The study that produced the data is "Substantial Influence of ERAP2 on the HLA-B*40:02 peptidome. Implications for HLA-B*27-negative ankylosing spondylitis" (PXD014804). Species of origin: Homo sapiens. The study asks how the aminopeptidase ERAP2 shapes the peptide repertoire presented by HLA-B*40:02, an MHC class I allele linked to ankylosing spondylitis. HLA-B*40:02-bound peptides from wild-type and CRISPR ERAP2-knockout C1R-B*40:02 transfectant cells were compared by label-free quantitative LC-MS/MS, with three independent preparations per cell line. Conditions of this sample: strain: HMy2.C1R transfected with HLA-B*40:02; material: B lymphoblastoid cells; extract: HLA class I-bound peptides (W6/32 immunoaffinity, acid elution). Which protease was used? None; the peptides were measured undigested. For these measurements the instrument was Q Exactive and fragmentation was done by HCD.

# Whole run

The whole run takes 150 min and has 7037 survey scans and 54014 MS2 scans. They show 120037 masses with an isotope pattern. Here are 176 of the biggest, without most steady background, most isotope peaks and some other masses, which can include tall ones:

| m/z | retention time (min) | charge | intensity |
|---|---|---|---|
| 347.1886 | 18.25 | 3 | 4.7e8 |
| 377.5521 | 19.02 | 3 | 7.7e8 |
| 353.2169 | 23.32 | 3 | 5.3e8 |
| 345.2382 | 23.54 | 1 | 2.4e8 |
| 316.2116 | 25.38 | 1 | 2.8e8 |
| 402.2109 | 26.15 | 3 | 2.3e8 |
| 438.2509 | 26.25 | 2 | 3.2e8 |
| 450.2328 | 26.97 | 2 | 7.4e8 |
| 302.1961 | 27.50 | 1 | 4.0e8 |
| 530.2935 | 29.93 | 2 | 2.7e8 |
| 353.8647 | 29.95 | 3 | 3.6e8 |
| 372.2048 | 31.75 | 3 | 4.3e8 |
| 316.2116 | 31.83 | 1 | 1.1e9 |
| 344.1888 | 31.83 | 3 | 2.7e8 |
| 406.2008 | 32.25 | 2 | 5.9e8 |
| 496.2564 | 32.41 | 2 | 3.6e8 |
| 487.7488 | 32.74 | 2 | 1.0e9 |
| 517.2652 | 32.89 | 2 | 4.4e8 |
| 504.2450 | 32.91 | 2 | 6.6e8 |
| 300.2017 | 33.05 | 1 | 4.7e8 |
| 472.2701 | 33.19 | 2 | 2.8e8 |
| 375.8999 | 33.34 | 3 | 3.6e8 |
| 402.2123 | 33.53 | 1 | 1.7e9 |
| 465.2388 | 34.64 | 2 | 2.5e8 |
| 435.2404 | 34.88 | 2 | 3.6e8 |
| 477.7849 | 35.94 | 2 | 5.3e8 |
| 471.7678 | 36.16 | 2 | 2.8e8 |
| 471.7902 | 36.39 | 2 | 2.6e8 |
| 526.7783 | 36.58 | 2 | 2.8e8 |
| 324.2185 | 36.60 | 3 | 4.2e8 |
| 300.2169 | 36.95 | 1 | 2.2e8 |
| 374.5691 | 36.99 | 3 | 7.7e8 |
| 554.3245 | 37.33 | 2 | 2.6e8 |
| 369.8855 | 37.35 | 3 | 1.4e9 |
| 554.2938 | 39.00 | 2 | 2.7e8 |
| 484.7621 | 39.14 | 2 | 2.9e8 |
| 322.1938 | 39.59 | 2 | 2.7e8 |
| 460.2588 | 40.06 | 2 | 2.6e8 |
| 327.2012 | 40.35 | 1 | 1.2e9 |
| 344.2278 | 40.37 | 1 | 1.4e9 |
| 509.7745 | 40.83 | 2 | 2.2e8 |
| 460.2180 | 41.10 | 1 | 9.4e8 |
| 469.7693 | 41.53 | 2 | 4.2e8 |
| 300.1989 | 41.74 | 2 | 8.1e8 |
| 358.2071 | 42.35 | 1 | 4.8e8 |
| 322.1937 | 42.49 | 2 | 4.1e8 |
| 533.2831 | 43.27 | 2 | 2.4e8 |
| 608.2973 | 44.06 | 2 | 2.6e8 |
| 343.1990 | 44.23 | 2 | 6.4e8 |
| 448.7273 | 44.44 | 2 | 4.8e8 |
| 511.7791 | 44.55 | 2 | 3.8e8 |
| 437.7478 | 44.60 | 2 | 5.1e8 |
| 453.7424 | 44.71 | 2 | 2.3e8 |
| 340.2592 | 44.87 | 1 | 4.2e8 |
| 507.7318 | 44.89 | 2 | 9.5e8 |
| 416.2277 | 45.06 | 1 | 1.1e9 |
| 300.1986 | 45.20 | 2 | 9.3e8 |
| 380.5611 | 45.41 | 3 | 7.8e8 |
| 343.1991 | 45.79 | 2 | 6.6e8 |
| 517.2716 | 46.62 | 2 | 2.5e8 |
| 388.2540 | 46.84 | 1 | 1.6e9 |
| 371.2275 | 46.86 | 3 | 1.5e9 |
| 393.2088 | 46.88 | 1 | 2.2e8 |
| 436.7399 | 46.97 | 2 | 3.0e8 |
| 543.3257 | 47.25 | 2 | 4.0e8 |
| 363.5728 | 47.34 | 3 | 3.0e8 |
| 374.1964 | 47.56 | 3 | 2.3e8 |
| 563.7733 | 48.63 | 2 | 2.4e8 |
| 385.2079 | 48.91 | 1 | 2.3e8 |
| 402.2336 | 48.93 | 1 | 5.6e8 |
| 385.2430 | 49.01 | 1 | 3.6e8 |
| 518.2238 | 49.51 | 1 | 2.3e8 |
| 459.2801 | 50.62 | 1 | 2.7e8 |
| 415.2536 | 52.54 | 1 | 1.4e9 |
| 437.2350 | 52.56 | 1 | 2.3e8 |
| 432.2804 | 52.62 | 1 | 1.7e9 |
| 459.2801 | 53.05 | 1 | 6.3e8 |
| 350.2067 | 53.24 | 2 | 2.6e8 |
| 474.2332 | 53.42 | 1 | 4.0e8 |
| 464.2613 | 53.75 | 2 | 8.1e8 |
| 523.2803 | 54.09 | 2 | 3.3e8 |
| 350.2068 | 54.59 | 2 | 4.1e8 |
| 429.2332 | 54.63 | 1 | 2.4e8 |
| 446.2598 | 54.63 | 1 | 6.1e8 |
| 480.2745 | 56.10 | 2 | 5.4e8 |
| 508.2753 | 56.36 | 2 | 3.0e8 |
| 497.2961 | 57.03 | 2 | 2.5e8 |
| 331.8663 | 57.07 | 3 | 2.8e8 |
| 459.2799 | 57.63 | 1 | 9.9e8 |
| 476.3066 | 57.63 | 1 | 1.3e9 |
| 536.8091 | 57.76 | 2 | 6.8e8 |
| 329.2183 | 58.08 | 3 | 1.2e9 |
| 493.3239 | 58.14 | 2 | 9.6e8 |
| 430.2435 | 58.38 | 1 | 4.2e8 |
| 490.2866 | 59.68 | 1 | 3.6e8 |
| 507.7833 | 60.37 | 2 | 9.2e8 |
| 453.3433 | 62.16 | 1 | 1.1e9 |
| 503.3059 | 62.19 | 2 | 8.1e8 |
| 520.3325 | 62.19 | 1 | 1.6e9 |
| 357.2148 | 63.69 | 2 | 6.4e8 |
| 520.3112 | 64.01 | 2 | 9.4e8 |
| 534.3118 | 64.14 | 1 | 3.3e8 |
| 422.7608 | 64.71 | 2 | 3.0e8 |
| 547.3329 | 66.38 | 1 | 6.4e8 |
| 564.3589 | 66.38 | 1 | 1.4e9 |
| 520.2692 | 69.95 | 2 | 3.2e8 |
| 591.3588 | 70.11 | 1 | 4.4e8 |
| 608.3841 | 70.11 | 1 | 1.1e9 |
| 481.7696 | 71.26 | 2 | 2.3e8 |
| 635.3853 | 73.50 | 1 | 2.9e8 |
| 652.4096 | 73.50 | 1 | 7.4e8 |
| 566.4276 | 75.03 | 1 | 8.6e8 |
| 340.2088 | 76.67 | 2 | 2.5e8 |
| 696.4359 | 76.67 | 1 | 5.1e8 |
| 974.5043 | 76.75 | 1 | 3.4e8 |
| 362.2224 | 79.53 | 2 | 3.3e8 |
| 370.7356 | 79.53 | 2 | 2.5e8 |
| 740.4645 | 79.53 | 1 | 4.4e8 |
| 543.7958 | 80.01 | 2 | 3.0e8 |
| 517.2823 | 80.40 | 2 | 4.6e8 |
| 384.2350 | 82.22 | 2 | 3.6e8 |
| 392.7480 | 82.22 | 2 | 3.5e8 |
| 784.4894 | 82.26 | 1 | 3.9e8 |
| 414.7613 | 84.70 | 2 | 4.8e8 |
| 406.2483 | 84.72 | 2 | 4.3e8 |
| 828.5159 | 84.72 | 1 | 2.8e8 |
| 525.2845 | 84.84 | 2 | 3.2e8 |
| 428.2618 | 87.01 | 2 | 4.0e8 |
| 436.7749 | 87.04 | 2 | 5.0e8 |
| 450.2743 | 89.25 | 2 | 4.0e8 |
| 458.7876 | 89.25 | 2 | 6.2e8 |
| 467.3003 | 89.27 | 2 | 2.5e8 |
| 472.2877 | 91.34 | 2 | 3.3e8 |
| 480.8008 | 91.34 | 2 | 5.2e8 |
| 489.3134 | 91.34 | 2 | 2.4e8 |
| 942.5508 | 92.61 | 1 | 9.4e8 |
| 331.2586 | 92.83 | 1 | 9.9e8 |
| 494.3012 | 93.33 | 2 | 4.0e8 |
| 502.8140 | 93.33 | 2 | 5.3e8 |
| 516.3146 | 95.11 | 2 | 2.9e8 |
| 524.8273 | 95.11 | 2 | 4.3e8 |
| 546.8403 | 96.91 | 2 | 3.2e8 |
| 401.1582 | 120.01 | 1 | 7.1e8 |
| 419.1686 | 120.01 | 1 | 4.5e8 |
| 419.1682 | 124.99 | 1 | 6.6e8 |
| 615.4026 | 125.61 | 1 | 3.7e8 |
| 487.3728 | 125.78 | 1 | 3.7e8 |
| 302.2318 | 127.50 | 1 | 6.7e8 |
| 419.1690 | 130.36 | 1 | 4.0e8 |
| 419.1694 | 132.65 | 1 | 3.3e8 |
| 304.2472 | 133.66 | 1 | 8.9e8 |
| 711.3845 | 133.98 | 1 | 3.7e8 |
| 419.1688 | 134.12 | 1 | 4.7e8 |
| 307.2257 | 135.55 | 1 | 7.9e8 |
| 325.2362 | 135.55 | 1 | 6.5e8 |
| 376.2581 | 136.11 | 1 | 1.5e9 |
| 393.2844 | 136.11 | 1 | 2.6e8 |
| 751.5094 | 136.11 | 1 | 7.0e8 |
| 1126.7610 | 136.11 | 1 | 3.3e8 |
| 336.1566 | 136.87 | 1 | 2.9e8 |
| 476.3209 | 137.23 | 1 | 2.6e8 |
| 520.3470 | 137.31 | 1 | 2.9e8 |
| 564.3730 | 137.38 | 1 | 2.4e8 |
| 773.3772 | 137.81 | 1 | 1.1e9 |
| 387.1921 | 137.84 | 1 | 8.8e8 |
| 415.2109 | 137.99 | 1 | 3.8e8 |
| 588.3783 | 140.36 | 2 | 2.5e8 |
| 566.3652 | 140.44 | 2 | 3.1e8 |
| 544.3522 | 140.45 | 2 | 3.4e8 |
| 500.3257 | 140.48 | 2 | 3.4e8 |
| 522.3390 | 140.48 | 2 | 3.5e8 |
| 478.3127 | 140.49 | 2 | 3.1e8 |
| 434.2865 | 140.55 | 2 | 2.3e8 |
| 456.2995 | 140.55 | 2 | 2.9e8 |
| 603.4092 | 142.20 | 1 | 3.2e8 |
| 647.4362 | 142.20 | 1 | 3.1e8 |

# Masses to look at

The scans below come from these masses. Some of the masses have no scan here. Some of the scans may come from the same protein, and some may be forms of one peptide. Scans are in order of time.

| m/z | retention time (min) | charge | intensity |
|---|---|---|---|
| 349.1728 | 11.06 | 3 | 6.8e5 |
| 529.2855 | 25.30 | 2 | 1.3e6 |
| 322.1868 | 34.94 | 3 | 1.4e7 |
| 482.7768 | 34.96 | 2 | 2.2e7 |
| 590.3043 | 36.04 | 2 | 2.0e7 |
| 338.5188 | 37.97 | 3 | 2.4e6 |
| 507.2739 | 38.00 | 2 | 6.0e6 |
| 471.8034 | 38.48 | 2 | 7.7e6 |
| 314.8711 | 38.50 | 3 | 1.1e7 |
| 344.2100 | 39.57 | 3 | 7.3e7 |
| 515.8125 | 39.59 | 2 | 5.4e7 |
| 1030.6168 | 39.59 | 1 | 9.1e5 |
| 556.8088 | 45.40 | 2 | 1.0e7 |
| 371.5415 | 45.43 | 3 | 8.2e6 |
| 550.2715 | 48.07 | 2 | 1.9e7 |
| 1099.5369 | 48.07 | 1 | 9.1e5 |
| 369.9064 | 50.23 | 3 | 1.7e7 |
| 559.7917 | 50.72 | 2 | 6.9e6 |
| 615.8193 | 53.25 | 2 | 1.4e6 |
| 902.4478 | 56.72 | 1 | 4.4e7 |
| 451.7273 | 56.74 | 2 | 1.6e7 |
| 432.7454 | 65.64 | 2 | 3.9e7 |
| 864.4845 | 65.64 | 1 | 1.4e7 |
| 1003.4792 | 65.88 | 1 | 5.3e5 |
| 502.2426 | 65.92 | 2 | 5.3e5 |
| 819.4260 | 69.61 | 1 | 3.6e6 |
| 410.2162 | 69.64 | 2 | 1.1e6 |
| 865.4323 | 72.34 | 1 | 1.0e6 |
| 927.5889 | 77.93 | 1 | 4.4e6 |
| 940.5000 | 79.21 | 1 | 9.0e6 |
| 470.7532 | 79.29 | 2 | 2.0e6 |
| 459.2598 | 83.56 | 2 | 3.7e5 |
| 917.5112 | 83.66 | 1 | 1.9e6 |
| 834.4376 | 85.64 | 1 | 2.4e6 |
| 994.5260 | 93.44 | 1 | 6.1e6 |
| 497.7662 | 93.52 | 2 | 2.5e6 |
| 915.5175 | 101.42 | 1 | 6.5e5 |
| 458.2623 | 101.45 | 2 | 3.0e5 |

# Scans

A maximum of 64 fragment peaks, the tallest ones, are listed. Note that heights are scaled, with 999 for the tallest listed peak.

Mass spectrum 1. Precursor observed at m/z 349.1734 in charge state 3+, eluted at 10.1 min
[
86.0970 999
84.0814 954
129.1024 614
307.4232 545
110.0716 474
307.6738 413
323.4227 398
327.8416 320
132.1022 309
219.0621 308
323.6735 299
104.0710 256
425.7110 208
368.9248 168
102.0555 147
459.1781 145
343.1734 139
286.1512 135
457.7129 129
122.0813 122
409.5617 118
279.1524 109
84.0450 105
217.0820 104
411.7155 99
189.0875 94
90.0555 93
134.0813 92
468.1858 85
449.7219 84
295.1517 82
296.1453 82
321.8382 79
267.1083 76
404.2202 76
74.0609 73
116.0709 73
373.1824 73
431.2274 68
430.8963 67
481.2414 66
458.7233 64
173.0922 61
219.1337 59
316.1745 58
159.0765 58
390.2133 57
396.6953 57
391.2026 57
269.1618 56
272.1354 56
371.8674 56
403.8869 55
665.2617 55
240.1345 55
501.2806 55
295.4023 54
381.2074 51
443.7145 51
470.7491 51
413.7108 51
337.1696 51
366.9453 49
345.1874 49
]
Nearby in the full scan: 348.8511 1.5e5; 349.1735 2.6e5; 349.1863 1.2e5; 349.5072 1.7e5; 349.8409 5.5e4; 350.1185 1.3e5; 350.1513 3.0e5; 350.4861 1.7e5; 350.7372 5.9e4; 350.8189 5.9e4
Peak identities: [(86.10, "imm(L/I)"), (84.08, "imm(K-NH3)"), (110.07, "imm(H)"), (327.84, "p-CH4SO+++"), (132.10, "y_1"), (102.06, "imm(E)"), (343.17, "p-H2O+++"), (286.15, "b_2"), (457.71, "b_7++"), (84.05, "imm(E-H2O)"), (373.18, "b_3"), (481.24, "y_4-CH4SO"), (269.16, "y_2"), (501.28, "b_4"), (337.17, "y_5++"), (345.19, "a_3")]
Best hit: RESKM[Oxidation]EHL - strong, 95%

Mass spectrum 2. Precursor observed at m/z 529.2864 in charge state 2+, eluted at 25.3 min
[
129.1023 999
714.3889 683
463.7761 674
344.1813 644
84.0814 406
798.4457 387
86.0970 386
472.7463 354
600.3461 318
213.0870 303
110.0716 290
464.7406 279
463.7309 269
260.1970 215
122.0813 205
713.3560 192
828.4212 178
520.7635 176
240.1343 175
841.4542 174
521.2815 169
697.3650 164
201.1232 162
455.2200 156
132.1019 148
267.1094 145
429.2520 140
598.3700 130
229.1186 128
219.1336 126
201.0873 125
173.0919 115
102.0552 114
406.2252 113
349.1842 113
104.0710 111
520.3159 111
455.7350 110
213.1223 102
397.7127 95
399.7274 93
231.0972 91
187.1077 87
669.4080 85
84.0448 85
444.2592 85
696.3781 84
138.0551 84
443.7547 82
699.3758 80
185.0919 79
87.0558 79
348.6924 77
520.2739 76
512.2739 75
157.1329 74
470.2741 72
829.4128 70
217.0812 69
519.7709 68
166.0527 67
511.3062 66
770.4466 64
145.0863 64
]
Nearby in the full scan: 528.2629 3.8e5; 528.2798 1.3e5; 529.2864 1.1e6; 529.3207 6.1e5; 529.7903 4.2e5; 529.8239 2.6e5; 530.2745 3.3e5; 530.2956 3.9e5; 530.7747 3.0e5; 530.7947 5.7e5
Peak identities: [(714.39, "b_6"), (344.18, "y_3"), (84.08, "imm(K-NH3)"), (86.10, "imm(L/I)"), (600.35, "b_5"), (697.37, "b_6-NH3"), (455.22, "b_4-NH3"), (132.10, "y_1"), (229.12, "y_2-H2O"), (102.06, "imm(E)"), (406.23, "b_7++"), (349.18, "b_6-NH3++"), (397.71, "b_7-NH3++"), (84.04, "imm(E-H2O)"), (696.38, "b_6-H2O"), (87.06, "imm(N)"), (348.69, "b_6-H2O++")]
Best hit: REVSKNPDL - very strong, 99%

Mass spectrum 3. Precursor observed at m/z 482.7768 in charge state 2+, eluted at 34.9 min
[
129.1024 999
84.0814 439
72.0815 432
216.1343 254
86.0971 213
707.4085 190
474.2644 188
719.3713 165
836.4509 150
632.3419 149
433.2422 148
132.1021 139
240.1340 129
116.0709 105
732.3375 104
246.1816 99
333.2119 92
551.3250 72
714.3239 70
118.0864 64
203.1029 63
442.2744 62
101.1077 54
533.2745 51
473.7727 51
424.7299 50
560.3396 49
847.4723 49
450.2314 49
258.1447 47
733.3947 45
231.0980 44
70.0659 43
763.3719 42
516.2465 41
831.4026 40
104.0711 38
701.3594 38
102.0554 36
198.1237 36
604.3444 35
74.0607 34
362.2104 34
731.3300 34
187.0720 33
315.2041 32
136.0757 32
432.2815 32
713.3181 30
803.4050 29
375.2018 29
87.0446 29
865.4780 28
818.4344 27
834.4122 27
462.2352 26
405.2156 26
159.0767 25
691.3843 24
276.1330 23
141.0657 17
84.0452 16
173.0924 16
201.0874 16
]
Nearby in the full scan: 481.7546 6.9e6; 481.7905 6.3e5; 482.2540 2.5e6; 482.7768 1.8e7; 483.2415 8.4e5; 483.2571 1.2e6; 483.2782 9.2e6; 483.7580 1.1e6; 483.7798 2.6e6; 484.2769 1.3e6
Peak identities: [(84.08, "imm(K-NH3)"), (72.08, "imm(V)"), (707.41, "y_7"), (474.26, "p-NH3++"), (719.37, "b_7"), (836.45, "y_8"), (632.34, "b_6"), (240.13, "b_2-H2O"), (246.18, "y_2"), (333.21, "y_3"), (118.09, "y_1"), (101.11, "a_1"), (533.27, "b_5"), (473.77, "p-H2O++"), (560.34, "y_6"), (847.47, "b_8"), (258.14, "b_2"), (516.25, "b_5-NH3"), (701.36, "b_7-H2O"), (102.06, "imm(E)"), (604.34, "a_6"), (315.20, "y_3-H2O"), (432.28, "y_4"), (375.20, "int(FGAV)"), (818.43, "y_8-H2O"), (462.24, "b_4"), (405.22, "b_3"), (276.13, "int(FGA)"), (84.05, "imm(E-H2O)")]
Best hit: KEFGAVSKV - very strong, 99%

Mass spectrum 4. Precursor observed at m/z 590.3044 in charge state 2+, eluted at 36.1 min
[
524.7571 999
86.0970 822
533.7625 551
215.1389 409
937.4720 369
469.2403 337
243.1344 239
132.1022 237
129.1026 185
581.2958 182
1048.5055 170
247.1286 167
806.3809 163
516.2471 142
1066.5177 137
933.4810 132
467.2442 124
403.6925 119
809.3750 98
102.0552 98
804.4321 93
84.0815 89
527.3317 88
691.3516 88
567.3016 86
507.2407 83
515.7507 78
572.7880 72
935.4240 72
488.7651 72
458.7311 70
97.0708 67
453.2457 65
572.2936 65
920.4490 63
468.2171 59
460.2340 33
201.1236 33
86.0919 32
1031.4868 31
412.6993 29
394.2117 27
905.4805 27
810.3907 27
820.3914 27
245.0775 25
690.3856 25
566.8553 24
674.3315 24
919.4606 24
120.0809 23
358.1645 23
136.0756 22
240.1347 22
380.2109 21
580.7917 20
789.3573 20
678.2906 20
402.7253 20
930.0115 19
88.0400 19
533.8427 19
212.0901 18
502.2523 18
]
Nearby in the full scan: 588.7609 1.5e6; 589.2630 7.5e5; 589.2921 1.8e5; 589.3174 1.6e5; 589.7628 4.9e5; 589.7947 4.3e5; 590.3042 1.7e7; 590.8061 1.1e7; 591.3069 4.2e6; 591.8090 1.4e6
Peak identities: [(524.76, "b_8++"), (86.10, "imm(L/I)"), (533.76, "y_8++"), (215.14, "a_2"), (937.47, "y_7"), (469.24, "y_7++"), (243.13, "b_2"), (132.10, "y_1"), (581.30, "p-H2O++"), (1048.51, "b_8"), (247.13, "y_2"), (516.25, "b_8-NH3++"), (1066.52, "y_8"), (933.48, "b_7"), (467.24, "b_7++"), (809.38, "y_6"), (102.06, "imm(E)"), (804.43, "b_6"), (84.08, "imm(K-NH3)"), (527.33, "b_4"), (515.75, "b_8-H2O++"), (458.73, "b_7-NH3++"), (920.45, "y_7-NH3"), (460.23, "y_7-H2O++"), (1031.49, "b_8-NH3"), (394.21, "b_6-NH3++"), (905.48, "a_7"), (245.08, "int(ED)"), (919.46, "y_7-H2O"), (358.16, "y_3-H2O"), (136.08, "imm(Y)"), (402.73, "b_6++"), (88.04, "imm(D)")]
Best hit: LEKRYNEDL - very strong, 99%

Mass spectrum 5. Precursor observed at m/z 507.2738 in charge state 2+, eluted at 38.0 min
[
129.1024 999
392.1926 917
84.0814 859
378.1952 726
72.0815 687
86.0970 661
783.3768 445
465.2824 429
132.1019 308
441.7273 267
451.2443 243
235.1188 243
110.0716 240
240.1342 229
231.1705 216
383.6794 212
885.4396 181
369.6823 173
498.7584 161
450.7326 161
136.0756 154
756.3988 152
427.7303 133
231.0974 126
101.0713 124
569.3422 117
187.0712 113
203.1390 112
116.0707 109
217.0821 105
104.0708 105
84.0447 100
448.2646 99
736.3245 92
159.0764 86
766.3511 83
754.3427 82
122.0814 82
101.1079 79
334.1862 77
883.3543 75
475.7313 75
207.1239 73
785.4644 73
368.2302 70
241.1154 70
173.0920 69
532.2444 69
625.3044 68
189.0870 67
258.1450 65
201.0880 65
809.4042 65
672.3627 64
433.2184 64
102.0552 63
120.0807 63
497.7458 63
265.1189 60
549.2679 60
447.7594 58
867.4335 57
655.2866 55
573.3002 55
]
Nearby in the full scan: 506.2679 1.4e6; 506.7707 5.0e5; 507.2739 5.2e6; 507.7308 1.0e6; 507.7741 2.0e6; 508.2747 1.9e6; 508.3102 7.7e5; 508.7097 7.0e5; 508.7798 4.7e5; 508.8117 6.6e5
Peak identities: [(392.19, "b_6++"), (84.08, "imm(K-NH3)"), (72.08, "imm(V)"), (86.10, "imm(L/I)"), (783.38, "b_6"), (465.28, "y_4"), (132.10, "y_1"), (441.73, "b_7++"), (235.12, "int(PH)"), (110.07, "imm(H)"), (240.13, "b_2-H2O"), (231.17, "y_2"), (383.68, "b_6-NH3++"), (885.44, "y_7"), (498.76, "p-NH3++"), (136.08, "imm(Y)"), (756.40, "y_6"), (101.07, "imm(Q)"), (84.04, "imm(E-H2O)"), (766.35, "b_6-NH3"), (101.11, "a_1"), (334.19, "int(PHV)"), (207.12, "int(PH-CO)"), (368.23, "y_3"), (241.12, "b_2-NH3"), (532.24, "b_4-NH3"), (258.15, "b_2"), (433.22, "b_7-NH3++"), (102.06, "imm(E)"), (549.27, "b_4"), (867.43, "y_7-H2O")]
Best hit: KEYQPHVI - very strong, 99%

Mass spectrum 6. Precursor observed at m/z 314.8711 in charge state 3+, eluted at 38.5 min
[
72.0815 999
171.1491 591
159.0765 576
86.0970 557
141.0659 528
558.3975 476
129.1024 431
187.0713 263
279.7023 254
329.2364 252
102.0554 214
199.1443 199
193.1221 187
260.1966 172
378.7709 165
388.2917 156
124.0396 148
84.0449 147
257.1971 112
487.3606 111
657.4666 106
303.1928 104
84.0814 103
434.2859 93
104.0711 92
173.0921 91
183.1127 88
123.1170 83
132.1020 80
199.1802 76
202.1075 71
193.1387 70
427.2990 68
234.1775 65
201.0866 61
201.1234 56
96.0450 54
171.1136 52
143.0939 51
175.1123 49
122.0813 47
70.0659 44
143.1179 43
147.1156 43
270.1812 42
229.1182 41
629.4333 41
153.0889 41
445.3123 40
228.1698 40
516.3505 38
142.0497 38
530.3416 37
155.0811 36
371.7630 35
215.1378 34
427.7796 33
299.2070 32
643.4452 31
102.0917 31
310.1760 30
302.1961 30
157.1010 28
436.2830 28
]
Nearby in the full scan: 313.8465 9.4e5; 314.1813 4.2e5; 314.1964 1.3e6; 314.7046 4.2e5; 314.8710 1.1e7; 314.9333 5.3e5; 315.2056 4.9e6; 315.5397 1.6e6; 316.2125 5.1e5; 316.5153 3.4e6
Peak identities: [(72.08, "imm(V)"), (171.15, "int(VV-CO)"), (159.08, "a_2"), (86.10, "imm(L/I)"), (558.40, "y_5"), (187.07, "b_2"), (279.70, "y_5++"), (329.24, "y_6++"), (102.06, "imm(E)"), (199.14, "int(VV)"), (260.20, "y_2"), (378.77, "y_7++"), (388.29, "y_3"), (84.04, "imm(E-H2O)"), (257.20, "int(KK)"), (487.36, "y_4"), (657.47, "y_6"), (84.08, "imm(K-NH3)"), (434.29, "y_8-H2O++"), (132.10, "y_1"), (201.12, "int(EV-CO)"), (171.11, "int(VA)"), (143.12, "int(VA-CO)"), (270.18, "int(VVA)"), (229.12, "int(EV)"), (228.17, "int(VK)"), (299.21, "int(AVK)")]
Best hit: GEVVAVKKL - very strong, 99%

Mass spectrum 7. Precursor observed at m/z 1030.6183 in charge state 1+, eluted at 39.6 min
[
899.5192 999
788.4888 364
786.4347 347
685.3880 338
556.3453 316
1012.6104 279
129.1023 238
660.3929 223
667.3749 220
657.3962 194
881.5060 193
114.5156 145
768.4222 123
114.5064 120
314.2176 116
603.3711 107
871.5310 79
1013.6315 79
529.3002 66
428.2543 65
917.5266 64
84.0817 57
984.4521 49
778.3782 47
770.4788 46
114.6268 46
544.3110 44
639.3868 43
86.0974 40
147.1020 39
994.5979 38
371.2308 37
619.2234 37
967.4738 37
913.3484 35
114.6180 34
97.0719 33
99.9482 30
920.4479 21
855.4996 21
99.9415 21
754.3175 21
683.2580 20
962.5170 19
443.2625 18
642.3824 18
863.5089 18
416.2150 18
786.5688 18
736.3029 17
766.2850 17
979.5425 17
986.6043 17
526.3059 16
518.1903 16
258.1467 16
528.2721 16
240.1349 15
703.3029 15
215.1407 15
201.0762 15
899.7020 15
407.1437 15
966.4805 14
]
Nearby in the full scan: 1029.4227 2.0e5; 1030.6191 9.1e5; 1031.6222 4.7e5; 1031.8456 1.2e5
Peak identities: [(899.52, "b_8"), (788.49, "y_7"), (786.43, "b_7"), (685.39, "b_6"), (556.35, "b_5"), (1012.61, "p-H2O"), (660.39, "y_6"), (667.37, "b_6-H2O"), (657.40, "a_6"), (881.51, "b_8-H2O"), (768.42, "b_7-H2O"), (314.22, "int(KGK)"), (603.37, "y_5"), (428.25, "b_4"), (917.53, "y_8"), (84.08, "imm(K-NH3)"), (770.48, "y_7-H2O"), (86.10, "imm(L/I)"), (371.23, "b_3"), (443.26, "int(EKGK)"), (642.38, "y_6-H2O"), (416.22, "int(GKET)"), (258.15, "int(EK)"), (240.13, "int(EK-H2O)"), (215.14, "a_2")]
Best hit: LEKGKETLL - very strong, 99%

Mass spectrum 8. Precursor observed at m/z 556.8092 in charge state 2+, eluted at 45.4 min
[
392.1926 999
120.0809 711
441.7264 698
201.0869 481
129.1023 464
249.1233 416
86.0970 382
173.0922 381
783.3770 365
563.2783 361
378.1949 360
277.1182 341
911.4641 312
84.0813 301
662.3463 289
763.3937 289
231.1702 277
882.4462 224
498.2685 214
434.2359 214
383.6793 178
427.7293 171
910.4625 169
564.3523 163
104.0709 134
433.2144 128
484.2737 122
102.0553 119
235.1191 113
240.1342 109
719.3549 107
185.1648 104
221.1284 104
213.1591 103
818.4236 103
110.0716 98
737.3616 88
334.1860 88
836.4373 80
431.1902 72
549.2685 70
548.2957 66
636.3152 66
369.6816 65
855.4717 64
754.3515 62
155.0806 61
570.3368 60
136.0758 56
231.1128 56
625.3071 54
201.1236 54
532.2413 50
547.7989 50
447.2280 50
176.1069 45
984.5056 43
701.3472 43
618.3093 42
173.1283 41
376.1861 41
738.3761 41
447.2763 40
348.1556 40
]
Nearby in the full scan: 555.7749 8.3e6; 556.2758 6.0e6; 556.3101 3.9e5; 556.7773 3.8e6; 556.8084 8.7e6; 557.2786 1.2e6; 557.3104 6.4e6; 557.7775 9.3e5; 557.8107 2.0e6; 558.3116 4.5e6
Against scan 5, this peptide measures about 99.07 Da heavier. The peaks in common include scan 5's b_4, b_6, b_6++ and b_7++. Shifted by that mass: scan 5's y_1 to 231.17 (y_2 here), y_4 to 564.35 (y_5 here), y_6 to 855.47 (y_7 here), y_7 to 984.51 (y_8 here).
Peak identities: [(392.19, "b_6++"), (441.73, "b_7++"), (86.10, "imm(L/I)"), (783.38, "b_6"), (84.08, "imm(K-NH3)"), (231.17, "y_2"), (882.45, "b_7"), (498.27, "b_8++"), (383.68, "b_6-NH3++"), (564.35, "y_5"), (433.21, "b_7-NH3++"), (102.06, "imm(E)"), (240.13, "b_2-H2O"), (213.16, "y_2-H2O"), (110.07, "imm(H)"), (334.19, "int(PHV)"), (549.27, "b_4"), (548.30, "p-NH3++"), (855.47, "y_7"), (136.08, "imm(Y)"), (532.24, "b_4-NH3"), (547.80, "p-H2O++"), (984.51, "y_8")]
Best hit: KEYQPHVIV - very strong, 99%
Probable co-eluting peptide: AEFTVETRSA, 2+, precursor 555.77. Ions: b_2 201.09, b_3 348.16, y_4 434.24, y_5 563.28, y_6 662.35, y_7 763.39, y_8 910.46

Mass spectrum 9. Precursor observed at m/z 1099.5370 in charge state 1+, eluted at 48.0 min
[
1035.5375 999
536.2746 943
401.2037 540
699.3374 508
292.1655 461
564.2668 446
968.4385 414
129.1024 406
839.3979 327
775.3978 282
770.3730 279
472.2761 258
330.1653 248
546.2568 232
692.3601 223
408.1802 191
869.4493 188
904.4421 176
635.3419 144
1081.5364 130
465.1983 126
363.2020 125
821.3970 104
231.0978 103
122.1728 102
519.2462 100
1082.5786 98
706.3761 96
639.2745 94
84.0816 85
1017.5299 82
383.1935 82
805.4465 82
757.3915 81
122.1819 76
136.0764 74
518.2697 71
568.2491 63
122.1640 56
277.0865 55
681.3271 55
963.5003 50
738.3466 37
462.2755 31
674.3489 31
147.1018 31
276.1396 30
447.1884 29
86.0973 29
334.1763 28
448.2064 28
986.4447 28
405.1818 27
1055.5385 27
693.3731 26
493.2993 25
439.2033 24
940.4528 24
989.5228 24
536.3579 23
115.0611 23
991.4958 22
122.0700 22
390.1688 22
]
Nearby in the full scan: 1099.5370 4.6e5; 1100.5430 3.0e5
Peak identities: [(1035.54, "p-CH4SO"), (536.27, "y_4"), (401.20, "b_4"), (699.34, "y_5"), (292.17, "int(YK)"), (564.27, "b_5"), (968.44, "b_8"), (839.40, "b_7"), (775.40, "b_7-CH4SO"), (770.37, "y_6"), (472.28, "y_4-CH4SO"), (330.17, "b_3"), (546.26, "b_5-H2O"), (692.36, "b_6"), (408.18, "y_3"), (869.45, "y_7"), (904.44, "b_8-CH4SO"), (635.34, "y_5-CH4SO"), (363.20, "int(AYK)"), (231.10, "b_2"), (519.25, "y_4-NH3"), (706.38, "y_6-CH4SO"), (84.08, "imm(K-NH3)"), (383.19, "b_4-H2O"), (805.45, "y_7-CH4SO"), (136.08, "imm(Y)"), (518.27, "y_4-H2O"), (277.09, "int(M[Oxidation]E)"), (681.33, "y_5-H2O"), (674.35, "b_6-H2O"), (276.14, "int(KM[Oxidation])"), (86.10, "imm(L/I)"), (334.18, "int(VAY)"), (405.18, "int(KM[Oxidation]E)"), (439.20, "int(YKM[Oxidation])"), (390.17, "y_3-H2O")]
Best hit: TEVAYKM[Oxidation]EL - very strong, 99%

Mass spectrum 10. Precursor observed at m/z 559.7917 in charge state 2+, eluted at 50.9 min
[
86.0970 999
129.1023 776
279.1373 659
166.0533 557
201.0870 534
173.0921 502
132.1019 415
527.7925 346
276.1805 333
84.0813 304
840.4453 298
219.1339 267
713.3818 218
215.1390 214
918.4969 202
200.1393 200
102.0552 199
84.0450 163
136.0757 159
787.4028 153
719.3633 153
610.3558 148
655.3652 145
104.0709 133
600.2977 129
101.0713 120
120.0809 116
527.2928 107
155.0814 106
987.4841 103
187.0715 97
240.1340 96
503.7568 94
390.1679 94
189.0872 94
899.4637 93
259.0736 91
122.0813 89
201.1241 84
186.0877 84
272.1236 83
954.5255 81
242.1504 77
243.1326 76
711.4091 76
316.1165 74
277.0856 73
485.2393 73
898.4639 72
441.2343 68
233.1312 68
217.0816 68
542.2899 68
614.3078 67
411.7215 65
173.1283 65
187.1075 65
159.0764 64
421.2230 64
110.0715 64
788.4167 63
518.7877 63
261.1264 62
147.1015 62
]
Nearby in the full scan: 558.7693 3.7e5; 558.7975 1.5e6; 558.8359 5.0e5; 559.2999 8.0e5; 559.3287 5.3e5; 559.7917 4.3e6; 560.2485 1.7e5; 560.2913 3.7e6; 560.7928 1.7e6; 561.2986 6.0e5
Peak identities: [(86.10, "imm(L/I)"), (279.14, "y_2"), (201.09, "b_2"), (173.09, "a_2"), (132.10, "y_1"), (527.79, "p-CH4SO++"), (84.08, "imm(K-NH3)"), (840.45, "b_8"), (215.14, "y_2-CH4SO"), (918.50, "y_8"), (102.06, "imm(E)"), (84.05, "imm(E-H2O)"), (719.36, "y_6"), (610.36, "b_6"), (655.37, "y_6-CH4SO"), (987.48, "b_9"), (240.13, "b_5-H2O++"), (390.17, "y_3-H2O"), (272.12, "b_3"), (711.41, "b_7"), (485.24, "b_9-H2O++"), (441.23, "int(PITE)"), (411.72, "b_8-H2O++"), (261.13, "y_2-H2O")]
Best hit: AEAKPITEM[Oxidation]L - very strong, 99%

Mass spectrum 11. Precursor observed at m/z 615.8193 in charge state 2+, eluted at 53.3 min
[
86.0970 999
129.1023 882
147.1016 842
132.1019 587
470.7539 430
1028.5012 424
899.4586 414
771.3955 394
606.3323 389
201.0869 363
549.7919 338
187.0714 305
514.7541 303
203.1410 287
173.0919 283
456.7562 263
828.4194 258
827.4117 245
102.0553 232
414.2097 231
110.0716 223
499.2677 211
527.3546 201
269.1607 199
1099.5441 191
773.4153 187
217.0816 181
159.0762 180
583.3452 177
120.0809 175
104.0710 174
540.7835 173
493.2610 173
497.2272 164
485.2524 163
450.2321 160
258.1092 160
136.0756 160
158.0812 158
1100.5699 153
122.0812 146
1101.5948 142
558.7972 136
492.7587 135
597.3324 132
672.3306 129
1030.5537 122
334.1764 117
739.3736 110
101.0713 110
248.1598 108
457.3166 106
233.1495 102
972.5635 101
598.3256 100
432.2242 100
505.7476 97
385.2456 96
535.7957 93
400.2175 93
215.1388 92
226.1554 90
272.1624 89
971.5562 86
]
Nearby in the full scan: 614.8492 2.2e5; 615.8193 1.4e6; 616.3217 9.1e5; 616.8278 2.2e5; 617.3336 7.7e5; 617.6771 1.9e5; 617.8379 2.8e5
Peak identities: [(86.10, "imm(L/I)"), (132.10, "y_1"), (1028.50, "b_9"), (899.46, "b_8"), (771.40, "b_7"), (201.09, "b_2"), (514.75, "b_9++"), (203.14, "y_2"), (173.09, "a_2"), (102.06, "imm(E)"), (1099.54, "b_10"), (450.23, "b_8++"), (672.33, "b_6"), (1030.55, "y_9"), (101.07, "imm(Q)"), (505.75, "b_9-H2O++")]
Best hit: AESERVVQEAL - very strong, 99%

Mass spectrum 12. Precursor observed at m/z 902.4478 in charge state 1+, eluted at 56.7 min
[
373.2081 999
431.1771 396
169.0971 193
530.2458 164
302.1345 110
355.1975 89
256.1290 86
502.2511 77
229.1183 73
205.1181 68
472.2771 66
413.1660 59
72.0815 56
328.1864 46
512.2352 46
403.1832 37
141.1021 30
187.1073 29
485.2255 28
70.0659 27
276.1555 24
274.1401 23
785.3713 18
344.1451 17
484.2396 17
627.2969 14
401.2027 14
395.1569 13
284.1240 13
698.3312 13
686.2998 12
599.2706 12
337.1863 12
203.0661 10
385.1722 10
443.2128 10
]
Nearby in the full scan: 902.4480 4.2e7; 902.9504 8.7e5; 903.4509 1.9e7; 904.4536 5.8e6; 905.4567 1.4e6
Peak identities: [(373.21, "y_4"), (431.18, "b_4"), (169.10, "int(PA)"), (530.25, "b_5"), (302.13, "b_3"), (355.20, "y_4-H2O"), (256.13, "int(PAS)"), (502.25, "a_5"), (229.12, "int(VE)"), (205.12, "y_2"), (472.28, "y_5"), (413.17, "b_4-H2O"), (72.08, "imm(V)"), (328.19, "int(VEV)"), (512.24, "b_5-H2O"), (403.18, "a_4"), (141.10, "int(PA-CO)"), (187.11, "y_2-H2O"), (70.07, "imm(P)"), (276.16, "y_3"), (274.14, "a_3"), (785.37, "b_8"), (344.15, "int(DVE)"), (627.30, "b_6"), (698.33, "b_7"), (203.07, "b_2"), (443.21, "int(DVEV)")]
Best hit: SDVEVPASV - very strong, 99%

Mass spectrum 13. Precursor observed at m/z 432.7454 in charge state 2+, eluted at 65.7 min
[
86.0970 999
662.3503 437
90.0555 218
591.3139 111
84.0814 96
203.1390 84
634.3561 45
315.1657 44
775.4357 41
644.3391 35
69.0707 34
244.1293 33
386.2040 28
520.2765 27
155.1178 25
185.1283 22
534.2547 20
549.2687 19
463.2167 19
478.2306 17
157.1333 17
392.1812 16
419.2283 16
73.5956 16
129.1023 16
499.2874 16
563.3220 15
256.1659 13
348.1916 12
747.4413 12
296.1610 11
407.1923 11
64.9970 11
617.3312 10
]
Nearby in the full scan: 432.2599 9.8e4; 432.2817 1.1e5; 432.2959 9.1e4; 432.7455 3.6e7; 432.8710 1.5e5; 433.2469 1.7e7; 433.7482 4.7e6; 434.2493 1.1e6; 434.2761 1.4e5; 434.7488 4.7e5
Peak identities: [(86.10, "imm(L/I)"), (662.35, "b_6"), (90.06, "y_1"), (591.31, "b_5"), (84.08, "imm(K-NH3)"), (203.14, "y_2"), (634.36, "a_6"), (775.44, "b_7"), (644.34, "b_6-H2O"), (244.13, "b_2"), (520.28, "b_4"), (185.13, "y_2-H2O"), (463.22, "int(DYLA)"), (392.18, "int(DYL)"), (419.23, "int(YLAA)"), (563.32, "a_5"), (256.17, "y_3-H2O"), (348.19, "int(YLA)"), (747.44, "a_7"), (296.16, "b_5++"), (407.19, "b_3")]
Best hit: KDYLAAIA - very strong, 99%

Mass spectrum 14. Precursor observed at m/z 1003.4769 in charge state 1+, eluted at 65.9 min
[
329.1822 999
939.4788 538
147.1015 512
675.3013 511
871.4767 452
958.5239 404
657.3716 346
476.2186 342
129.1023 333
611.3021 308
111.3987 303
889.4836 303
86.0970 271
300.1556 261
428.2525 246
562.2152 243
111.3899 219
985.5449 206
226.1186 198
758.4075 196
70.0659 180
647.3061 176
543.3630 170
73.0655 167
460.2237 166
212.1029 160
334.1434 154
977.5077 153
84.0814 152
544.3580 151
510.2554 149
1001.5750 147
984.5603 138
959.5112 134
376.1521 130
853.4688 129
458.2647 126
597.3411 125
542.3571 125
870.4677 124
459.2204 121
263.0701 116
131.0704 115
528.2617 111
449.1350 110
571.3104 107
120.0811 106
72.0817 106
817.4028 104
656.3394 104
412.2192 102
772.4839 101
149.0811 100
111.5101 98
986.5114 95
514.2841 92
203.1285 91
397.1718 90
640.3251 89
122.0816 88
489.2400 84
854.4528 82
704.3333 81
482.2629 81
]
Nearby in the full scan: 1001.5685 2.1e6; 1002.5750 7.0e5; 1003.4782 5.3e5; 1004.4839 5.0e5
Peak identities: [(329.18, "y_3"), (939.48, "p-CH4SO"), (675.30, "b_6"), (476.22, "y_4"), (611.30, "b_6-CH4SO"), (86.10, "imm(L/I)"), (300.16, "b_3"), (70.07, "imm(P)"), (647.31, "a_6"), (510.26, "b_5-H2O"), (376.15, "int(LDM[Oxidation])"), (528.26, "b_5"), (72.08, "imm(V)"), (817.40, "y_7"), (412.22, "y_4-CH4SO"), (489.24, "int(LLDM[Oxidation])"), (704.33, "y_6")]
Best hit: GELLDM[Oxidation]PNV - very strong, 99%

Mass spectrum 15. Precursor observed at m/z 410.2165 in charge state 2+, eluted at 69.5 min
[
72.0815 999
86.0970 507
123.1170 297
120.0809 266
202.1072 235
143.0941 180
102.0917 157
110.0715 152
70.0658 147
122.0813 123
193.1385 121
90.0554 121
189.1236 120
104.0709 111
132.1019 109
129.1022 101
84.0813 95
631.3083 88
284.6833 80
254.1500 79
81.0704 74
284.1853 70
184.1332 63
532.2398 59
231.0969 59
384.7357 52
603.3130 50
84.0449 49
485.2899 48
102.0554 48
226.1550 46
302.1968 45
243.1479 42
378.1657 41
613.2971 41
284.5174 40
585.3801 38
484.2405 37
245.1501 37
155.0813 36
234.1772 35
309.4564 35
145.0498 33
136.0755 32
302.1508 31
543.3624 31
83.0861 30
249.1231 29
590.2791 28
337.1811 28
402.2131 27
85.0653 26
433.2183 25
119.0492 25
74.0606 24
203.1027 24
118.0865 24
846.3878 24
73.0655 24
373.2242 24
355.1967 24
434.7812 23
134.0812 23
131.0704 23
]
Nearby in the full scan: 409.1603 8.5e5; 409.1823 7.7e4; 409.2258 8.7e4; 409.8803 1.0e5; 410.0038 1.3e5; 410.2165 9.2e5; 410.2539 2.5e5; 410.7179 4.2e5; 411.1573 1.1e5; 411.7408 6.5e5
Peak identities: [(72.08, "imm(V)"), (120.08, "imm(F)"), (70.07, "imm(P)"), (90.06, "y_1"), (189.12, "y_2"), (631.31, "b_6"), (254.15, "int(PGV)"), (532.24, "b_5"), (231.10, "b_2"), (603.31, "a_6"), (84.04, "imm(E-H2O)"), (102.06, "imm(E)"), (378.17, "b_3"), (613.30, "b_6-H2O"), (302.15, "int(FPG)"), (74.06, "a_1"), (203.10, "a_2")]
Best hit: TEFPGVVA - very strong, 98%

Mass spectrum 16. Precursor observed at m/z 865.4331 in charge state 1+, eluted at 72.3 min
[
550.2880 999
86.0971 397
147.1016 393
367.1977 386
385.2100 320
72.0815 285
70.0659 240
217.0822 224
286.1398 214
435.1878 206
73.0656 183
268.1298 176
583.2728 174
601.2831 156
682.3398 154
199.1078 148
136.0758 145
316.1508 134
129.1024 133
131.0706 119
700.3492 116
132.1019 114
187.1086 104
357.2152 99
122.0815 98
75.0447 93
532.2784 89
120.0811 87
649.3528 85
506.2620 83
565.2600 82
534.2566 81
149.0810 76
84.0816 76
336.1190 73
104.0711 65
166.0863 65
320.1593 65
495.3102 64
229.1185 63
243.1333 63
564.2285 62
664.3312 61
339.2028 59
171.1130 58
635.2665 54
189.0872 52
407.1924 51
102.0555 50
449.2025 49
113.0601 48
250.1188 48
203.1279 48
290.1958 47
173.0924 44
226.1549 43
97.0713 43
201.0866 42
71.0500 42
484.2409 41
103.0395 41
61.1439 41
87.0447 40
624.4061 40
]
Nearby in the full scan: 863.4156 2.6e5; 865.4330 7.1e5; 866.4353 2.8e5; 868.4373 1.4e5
Peak identities: [(550.29, "y_5"), (385.21, "int(VPTS)"), (72.08, "imm(V)"), (70.07, "imm(P)"), (217.08, "b_2"), (286.14, "int(PTS)"), (268.13, "int(PTS-H2O)"), (583.27, "b_6-H2O"), (601.28, "b_6"), (682.34, "b_7-H2O"), (316.15, "b_3"), (700.35, "b_7"), (532.28, "y_5-H2O"), (120.08, "imm(F)"), (649.35, "y_6"), (166.09, "y_1"), (189.09, "a_2"), (102.06, "imm(E)")]
Best hit: SEVPTSVF - very strong, 99%

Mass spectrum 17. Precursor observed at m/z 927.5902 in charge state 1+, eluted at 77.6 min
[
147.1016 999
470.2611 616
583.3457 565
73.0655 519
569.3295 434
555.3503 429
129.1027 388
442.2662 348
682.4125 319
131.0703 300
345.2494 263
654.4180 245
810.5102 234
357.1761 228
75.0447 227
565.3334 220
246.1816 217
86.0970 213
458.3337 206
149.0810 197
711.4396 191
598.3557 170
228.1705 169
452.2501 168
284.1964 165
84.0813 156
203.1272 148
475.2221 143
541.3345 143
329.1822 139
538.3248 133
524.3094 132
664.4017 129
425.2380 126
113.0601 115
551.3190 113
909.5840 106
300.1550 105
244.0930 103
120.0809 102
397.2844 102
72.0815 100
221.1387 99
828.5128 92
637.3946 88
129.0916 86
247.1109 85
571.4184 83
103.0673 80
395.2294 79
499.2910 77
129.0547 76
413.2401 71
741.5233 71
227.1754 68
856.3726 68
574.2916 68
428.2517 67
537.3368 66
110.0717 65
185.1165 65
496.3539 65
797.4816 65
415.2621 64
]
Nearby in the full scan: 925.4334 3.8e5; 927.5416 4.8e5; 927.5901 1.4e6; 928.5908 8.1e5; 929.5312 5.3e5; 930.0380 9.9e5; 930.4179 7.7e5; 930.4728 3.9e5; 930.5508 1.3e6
Peak identities: [(470.26, "b_5"), (583.35, "b_6"), (555.35, "a_6"), (442.27, "a_5"), (682.41, "b_7"), (345.25, "y_3"), (654.42, "a_7"), (810.51, "b_8"), (357.18, "b_4"), (565.33, "b_6-H2O"), (246.18, "y_2"), (86.10, "imm(L/I)"), (458.33, "y_4"), (228.17, "y_2-H2O"), (452.25, "b_5-H2O"), (284.20, "int(GLL)"), (84.08, "imm(K-NH3)"), (329.18, "a_4"), (664.40, "b_7-H2O"), (909.58, "p-H2O"), (300.16, "int(EGL)"), (244.09, "b_3"), (397.28, "int(GLLI)"), (72.08, "imm(V)"), (571.42, "y_5"), (413.24, "int(EGLL)"), (741.52, "y_7")]
Best hit: GEGLLIVKV - strong, 95%

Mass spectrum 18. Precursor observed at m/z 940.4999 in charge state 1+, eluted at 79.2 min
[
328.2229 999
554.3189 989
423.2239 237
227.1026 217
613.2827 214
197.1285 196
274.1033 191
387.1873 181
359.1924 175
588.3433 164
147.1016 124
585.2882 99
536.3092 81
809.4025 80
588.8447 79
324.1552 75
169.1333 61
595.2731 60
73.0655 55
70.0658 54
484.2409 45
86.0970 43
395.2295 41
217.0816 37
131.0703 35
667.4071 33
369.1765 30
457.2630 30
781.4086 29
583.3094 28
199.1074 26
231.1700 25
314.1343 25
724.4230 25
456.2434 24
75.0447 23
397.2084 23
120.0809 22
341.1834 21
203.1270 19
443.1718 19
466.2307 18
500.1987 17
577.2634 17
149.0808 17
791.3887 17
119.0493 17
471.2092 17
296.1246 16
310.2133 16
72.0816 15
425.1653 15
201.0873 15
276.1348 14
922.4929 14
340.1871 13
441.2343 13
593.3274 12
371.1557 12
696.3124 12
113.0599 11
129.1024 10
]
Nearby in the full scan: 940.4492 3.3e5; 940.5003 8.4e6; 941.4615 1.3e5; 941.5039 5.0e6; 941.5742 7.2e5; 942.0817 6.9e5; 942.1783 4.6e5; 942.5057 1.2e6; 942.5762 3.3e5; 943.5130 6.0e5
Peak identities: [(328.22, "y_3"), (554.32, "y_5"), (423.22, "int(PEPV)"), (227.10, "int(PE)"), (613.28, "b_6"), (197.13, "int(PV)"), (274.10, "b_3"), (387.19, "b_4"), (359.19, "a_4"), (585.29, "a_6"), (536.31, "y_5-H2O"), (809.40, "b_8"), (324.16, "int(PEP)"), (169.13, "int(PV-CO)"), (595.27, "b_6-H2O"), (70.07, "imm(P)"), (484.24, "b_5"), (86.10, "imm(L/I)"), (217.08, "b_2"), (667.41, "y_6"), (369.18, "b_4-H2O"), (457.26, "y_4"), (781.41, "a_8"), (199.11, "int(PE-CO)"), (231.17, "y_2"), (724.42, "y_7"), (456.24, "a_5"), (397.21, "int(EGLP)"), (466.23, "b_5-H2O"), (791.39, "b_8-H2O"), (310.21, "y_3-H2O"), (72.08, "imm(V)"), (922.49, "p-H2O"), (340.19, "int(LPE)")]
Best hit: SEGLPEPVL - very strong, 99%

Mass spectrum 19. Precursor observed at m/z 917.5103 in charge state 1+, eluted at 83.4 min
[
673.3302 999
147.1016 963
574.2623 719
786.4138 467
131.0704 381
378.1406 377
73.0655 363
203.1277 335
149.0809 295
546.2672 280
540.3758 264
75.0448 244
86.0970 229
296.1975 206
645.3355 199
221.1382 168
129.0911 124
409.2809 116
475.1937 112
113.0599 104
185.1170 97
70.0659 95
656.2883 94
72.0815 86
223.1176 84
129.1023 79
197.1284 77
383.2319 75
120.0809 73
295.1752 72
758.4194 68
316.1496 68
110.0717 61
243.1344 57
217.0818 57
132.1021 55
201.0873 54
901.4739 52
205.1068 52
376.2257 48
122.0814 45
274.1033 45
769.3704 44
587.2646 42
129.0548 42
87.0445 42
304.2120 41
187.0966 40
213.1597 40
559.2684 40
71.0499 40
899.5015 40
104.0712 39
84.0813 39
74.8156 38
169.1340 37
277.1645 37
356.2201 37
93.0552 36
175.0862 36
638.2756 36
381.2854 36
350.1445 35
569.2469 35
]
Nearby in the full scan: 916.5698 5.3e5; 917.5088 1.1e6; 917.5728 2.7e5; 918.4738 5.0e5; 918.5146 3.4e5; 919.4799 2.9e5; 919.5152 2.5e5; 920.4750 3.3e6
Peak identities: [(673.33, "b_6"), (574.26, "b_5"), (786.41, "b_7"), (378.14, "b_3"), (546.27, "a_5"), (540.38, "y_5"), (86.10, "imm(L/I)"), (296.20, "int(PVV)"), (645.34, "a_6"), (409.28, "int(PVVL)"), (475.19, "b_4"), (70.07, "imm(P)"), (72.08, "imm(V)"), (758.42, "a_7"), (110.07, "imm(H)"), (132.10, "y_1"), (899.50, "p-H2O"), (350.14, "a_3")]
Best hit: [Gln->pyro-Glu]-QEHPVVLL - very strong, 99%

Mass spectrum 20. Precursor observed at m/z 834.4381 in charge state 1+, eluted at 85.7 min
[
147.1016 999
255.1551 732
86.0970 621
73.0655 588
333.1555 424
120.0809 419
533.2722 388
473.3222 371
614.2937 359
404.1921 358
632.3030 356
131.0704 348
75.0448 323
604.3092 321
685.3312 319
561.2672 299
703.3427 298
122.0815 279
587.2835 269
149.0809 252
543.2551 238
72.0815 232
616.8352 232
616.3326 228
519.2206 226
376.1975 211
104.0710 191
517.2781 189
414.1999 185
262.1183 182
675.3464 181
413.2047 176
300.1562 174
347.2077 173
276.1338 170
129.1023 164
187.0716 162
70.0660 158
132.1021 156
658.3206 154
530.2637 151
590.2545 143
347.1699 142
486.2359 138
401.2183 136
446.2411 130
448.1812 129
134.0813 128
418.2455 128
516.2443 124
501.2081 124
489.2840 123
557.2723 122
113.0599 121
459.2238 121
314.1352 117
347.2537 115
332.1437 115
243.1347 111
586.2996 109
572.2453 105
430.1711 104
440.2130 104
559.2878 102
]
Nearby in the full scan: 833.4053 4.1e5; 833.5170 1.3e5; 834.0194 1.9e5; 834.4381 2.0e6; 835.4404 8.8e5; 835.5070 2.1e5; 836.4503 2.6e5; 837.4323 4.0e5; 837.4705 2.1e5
Peak identities: [(86.10, "imm(L/I)"), (333.16, "int(GGFA)"), (120.08, "imm(F)"), (533.27, "a_6"), (614.29, "b_7-H2O"), (632.30, "b_7"), (604.31, "a_7"), (685.33, "b_8-H2O"), (561.27, "b_6"), (703.34, "b_8"), (543.26, "b_6-H2O"), (414.20, "b_5"), (262.12, "int(GGF)"), (675.35, "a_8"), (300.16, "b_3"), (276.13, "int(GFA)"), (187.07, "b_2"), (132.10, "y_1"), (347.17, "int(GFAA)")]
Best hit: GELGGFAAI - very strong, 99%

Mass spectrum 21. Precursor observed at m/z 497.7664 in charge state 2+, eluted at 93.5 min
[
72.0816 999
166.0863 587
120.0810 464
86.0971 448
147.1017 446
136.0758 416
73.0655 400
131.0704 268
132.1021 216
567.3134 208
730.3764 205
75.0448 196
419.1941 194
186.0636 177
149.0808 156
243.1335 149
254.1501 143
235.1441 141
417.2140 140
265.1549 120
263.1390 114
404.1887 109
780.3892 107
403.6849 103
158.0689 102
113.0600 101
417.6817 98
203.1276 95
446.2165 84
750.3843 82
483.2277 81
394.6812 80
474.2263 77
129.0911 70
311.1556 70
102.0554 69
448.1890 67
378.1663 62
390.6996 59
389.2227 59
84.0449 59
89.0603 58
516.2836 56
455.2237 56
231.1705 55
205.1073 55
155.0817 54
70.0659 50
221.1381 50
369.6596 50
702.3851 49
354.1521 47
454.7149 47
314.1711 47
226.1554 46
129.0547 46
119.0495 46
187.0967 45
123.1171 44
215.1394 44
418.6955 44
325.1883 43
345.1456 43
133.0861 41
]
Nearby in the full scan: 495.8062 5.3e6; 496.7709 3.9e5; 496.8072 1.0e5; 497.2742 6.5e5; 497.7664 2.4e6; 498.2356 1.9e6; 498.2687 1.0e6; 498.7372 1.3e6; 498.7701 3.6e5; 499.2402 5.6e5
Peak identities: [(72.08, "imm(V)"), (166.09, "y_1"), (120.08, "imm(F)"), (86.10, "imm(L/I)"), (136.08, "imm(Y)"), (567.31, "b_6"), (730.38, "b_7"), (243.13, "b_2"), (254.15, "int(PGV)"), (235.14, "int(VY-CO)"), (417.21, "int(PGVY)"), (265.15, "y_2"), (263.14, "int(VY)"), (102.06, "imm(E)"), (84.04, "imm(E-H2O)"), (516.28, "int(PGVYV)"), (155.08, "int(PG)"), (70.07, "imm(P)"), (702.39, "a_7"), (314.17, "b_3"), (215.14, "a_2"), (325.19, "int(APGV)")]
Best hit: LEAPGVYVF - strong, 95%

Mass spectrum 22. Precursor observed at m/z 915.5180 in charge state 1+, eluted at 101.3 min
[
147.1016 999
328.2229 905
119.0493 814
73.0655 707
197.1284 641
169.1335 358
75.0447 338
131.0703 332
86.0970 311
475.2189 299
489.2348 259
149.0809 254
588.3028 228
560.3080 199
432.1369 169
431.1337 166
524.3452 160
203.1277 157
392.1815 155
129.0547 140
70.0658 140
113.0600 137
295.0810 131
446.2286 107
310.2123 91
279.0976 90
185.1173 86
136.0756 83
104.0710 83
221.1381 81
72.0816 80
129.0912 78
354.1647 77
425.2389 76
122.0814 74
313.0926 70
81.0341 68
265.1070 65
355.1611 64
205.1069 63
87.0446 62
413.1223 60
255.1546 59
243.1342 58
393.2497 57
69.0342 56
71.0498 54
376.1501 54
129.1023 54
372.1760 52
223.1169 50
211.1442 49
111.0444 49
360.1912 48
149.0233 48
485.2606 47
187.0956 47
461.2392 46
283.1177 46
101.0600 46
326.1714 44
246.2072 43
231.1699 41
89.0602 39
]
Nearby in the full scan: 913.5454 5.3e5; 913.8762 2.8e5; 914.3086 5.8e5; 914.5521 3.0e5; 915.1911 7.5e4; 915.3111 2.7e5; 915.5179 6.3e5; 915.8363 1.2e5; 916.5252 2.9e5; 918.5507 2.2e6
Peak identities: [(328.22, "y_3"), (86.10, "imm(L/I)"), (489.23, "b_4"), (588.30, "b_5"), (560.31, "a_5"), (524.35, "y_5"), (392.18, "b_3"), (70.07, "imm(P)"), (310.21, "y_3-H2O"), (279.10, "b_2"), (136.08, "imm(Y)"), (72.08, "imm(V)"), (425.24, "int(DLPV)"), (393.25, "int(PVPV)"), (461.24, "a_4"), (326.17, "int(DLP)"), (231.17, "y_2")]
Best hit: YDLPVPVI - very strong, 99%

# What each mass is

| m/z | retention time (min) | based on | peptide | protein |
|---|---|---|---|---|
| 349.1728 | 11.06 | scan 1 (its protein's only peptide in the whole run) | RESKM[Oxidation]EHL | RRP7A (or a close relative) (rests on one peptide) |
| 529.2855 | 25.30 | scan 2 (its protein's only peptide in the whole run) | REVSKNPDL | PTGER4 (rests on one peptide) |
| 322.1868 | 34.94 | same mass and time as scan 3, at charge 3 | KEFGAVSKV | UTP15 |
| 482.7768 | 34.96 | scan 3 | KEFGAVSKV | UTP15 |
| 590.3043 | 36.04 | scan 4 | LEKRYNEDL | PSMA2 |
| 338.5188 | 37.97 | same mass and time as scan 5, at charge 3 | KEYQPHVI | ADD1 |
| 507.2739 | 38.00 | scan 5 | KEYQPHVI | ADD1 |
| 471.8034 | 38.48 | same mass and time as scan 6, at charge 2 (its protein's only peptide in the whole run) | GEVVAVKKL | JAK2 (rests on one peptide) |
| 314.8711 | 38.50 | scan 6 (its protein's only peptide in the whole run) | GEVVAVKKL | JAK2 (rests on one peptide) |
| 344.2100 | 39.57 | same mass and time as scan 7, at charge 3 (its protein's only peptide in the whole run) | LEKGKETLL | HLA-E (rests on one peptide) |
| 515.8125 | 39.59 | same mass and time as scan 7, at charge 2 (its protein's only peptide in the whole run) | LEKGKETLL | HLA-E (rests on one peptide) |
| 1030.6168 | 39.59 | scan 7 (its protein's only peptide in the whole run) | LEKGKETLL | HLA-E (rests on one peptide) |
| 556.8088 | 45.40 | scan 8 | KEYQPHVIV | ADD1 |
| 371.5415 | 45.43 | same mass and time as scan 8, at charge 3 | KEYQPHVIV | ADD1 |
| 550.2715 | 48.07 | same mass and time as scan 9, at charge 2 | TEVAYKM[Oxidation]EL | GNPAT |
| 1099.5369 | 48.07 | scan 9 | TEVAYKM[Oxidation]EL | GNPAT |
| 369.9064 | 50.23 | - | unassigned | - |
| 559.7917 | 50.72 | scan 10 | AEAKPITEM[Oxidation]L | BTF3L4 |
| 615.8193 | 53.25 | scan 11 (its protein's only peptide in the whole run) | AESERVVQEAL | ABCB8 (rests on one peptide) |
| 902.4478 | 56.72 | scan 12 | SDVEVPASV | ADD1 |
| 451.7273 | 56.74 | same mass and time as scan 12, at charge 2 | SDVEVPASV | ADD1 |
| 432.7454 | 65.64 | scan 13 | KDYLAAIA | PSMA2 |
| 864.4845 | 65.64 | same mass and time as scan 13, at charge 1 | KDYLAAIA | PSMA2 |
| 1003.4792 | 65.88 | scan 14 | GELLDM[Oxidation]PNV | COPS7A |
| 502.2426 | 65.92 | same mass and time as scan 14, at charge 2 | GELLDM[Oxidation]PNV | COPS7A |
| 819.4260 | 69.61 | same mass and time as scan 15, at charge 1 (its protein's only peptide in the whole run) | TEFPGVVA | CNOT7 (rests on one peptide) |
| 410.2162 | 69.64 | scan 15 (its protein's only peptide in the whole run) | TEFPGVVA | CNOT7 (rests on one peptide) |
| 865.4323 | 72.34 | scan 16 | SEVPTSVF | NOP56 |
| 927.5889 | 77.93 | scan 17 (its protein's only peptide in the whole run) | GEGLLIVKV | ZNF213 (rests on one peptide) |
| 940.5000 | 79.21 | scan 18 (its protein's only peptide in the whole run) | SEGLPEPVL | MRPL4 (rests on one peptide) |
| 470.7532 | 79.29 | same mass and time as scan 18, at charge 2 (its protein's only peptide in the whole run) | SEGLPEPVL | MRPL4 (rests on one peptide) |
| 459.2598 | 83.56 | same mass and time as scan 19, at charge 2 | [Gln->pyro-Glu]-QEHPVVLL | GNPAT |
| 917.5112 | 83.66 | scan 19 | [Gln->pyro-Glu]-QEHPVVLL | GNPAT |
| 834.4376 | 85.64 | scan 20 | GELGGFAAI | USP24 |
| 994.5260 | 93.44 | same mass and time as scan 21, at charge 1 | LEAPGVYVF | COPS7A (or a close relative) |
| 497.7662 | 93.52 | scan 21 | LEAPGVYVF | COPS7A (or a close relative) |
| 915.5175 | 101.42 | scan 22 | YDLPVPVI | GNPAT |
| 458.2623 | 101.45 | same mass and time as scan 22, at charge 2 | YDLPVPVI | GNPAT |

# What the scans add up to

- Scans 4 and 13: 2 peptides of Proteasome subunit alpha type-2 (PSMA2, P25787). These scans cover residues 174-182 and 227-234 of its 234 residues.
- Scans 5, 8 and 12: 3 peptides of Alpha-adducin (ADD1, P35611). These scans cover residues 408-416 and 548-556 of its 737 residues.
- Scans 9, 19 and 22: 3 peptides of Dihydroxyacetone phosphate acyltransferase (GNPAT, O15228). These scans cover residues 152-159, 178-185 and 367-375 of its 680 residues.
- Scans 14 and 21: 2 peptides of COP9 signalosome complex subunit 7a (COPS7A, Q9UBW8). These scans cover residues 35-52 of its 275 residues. 1 of the peptides could also come from a close relative.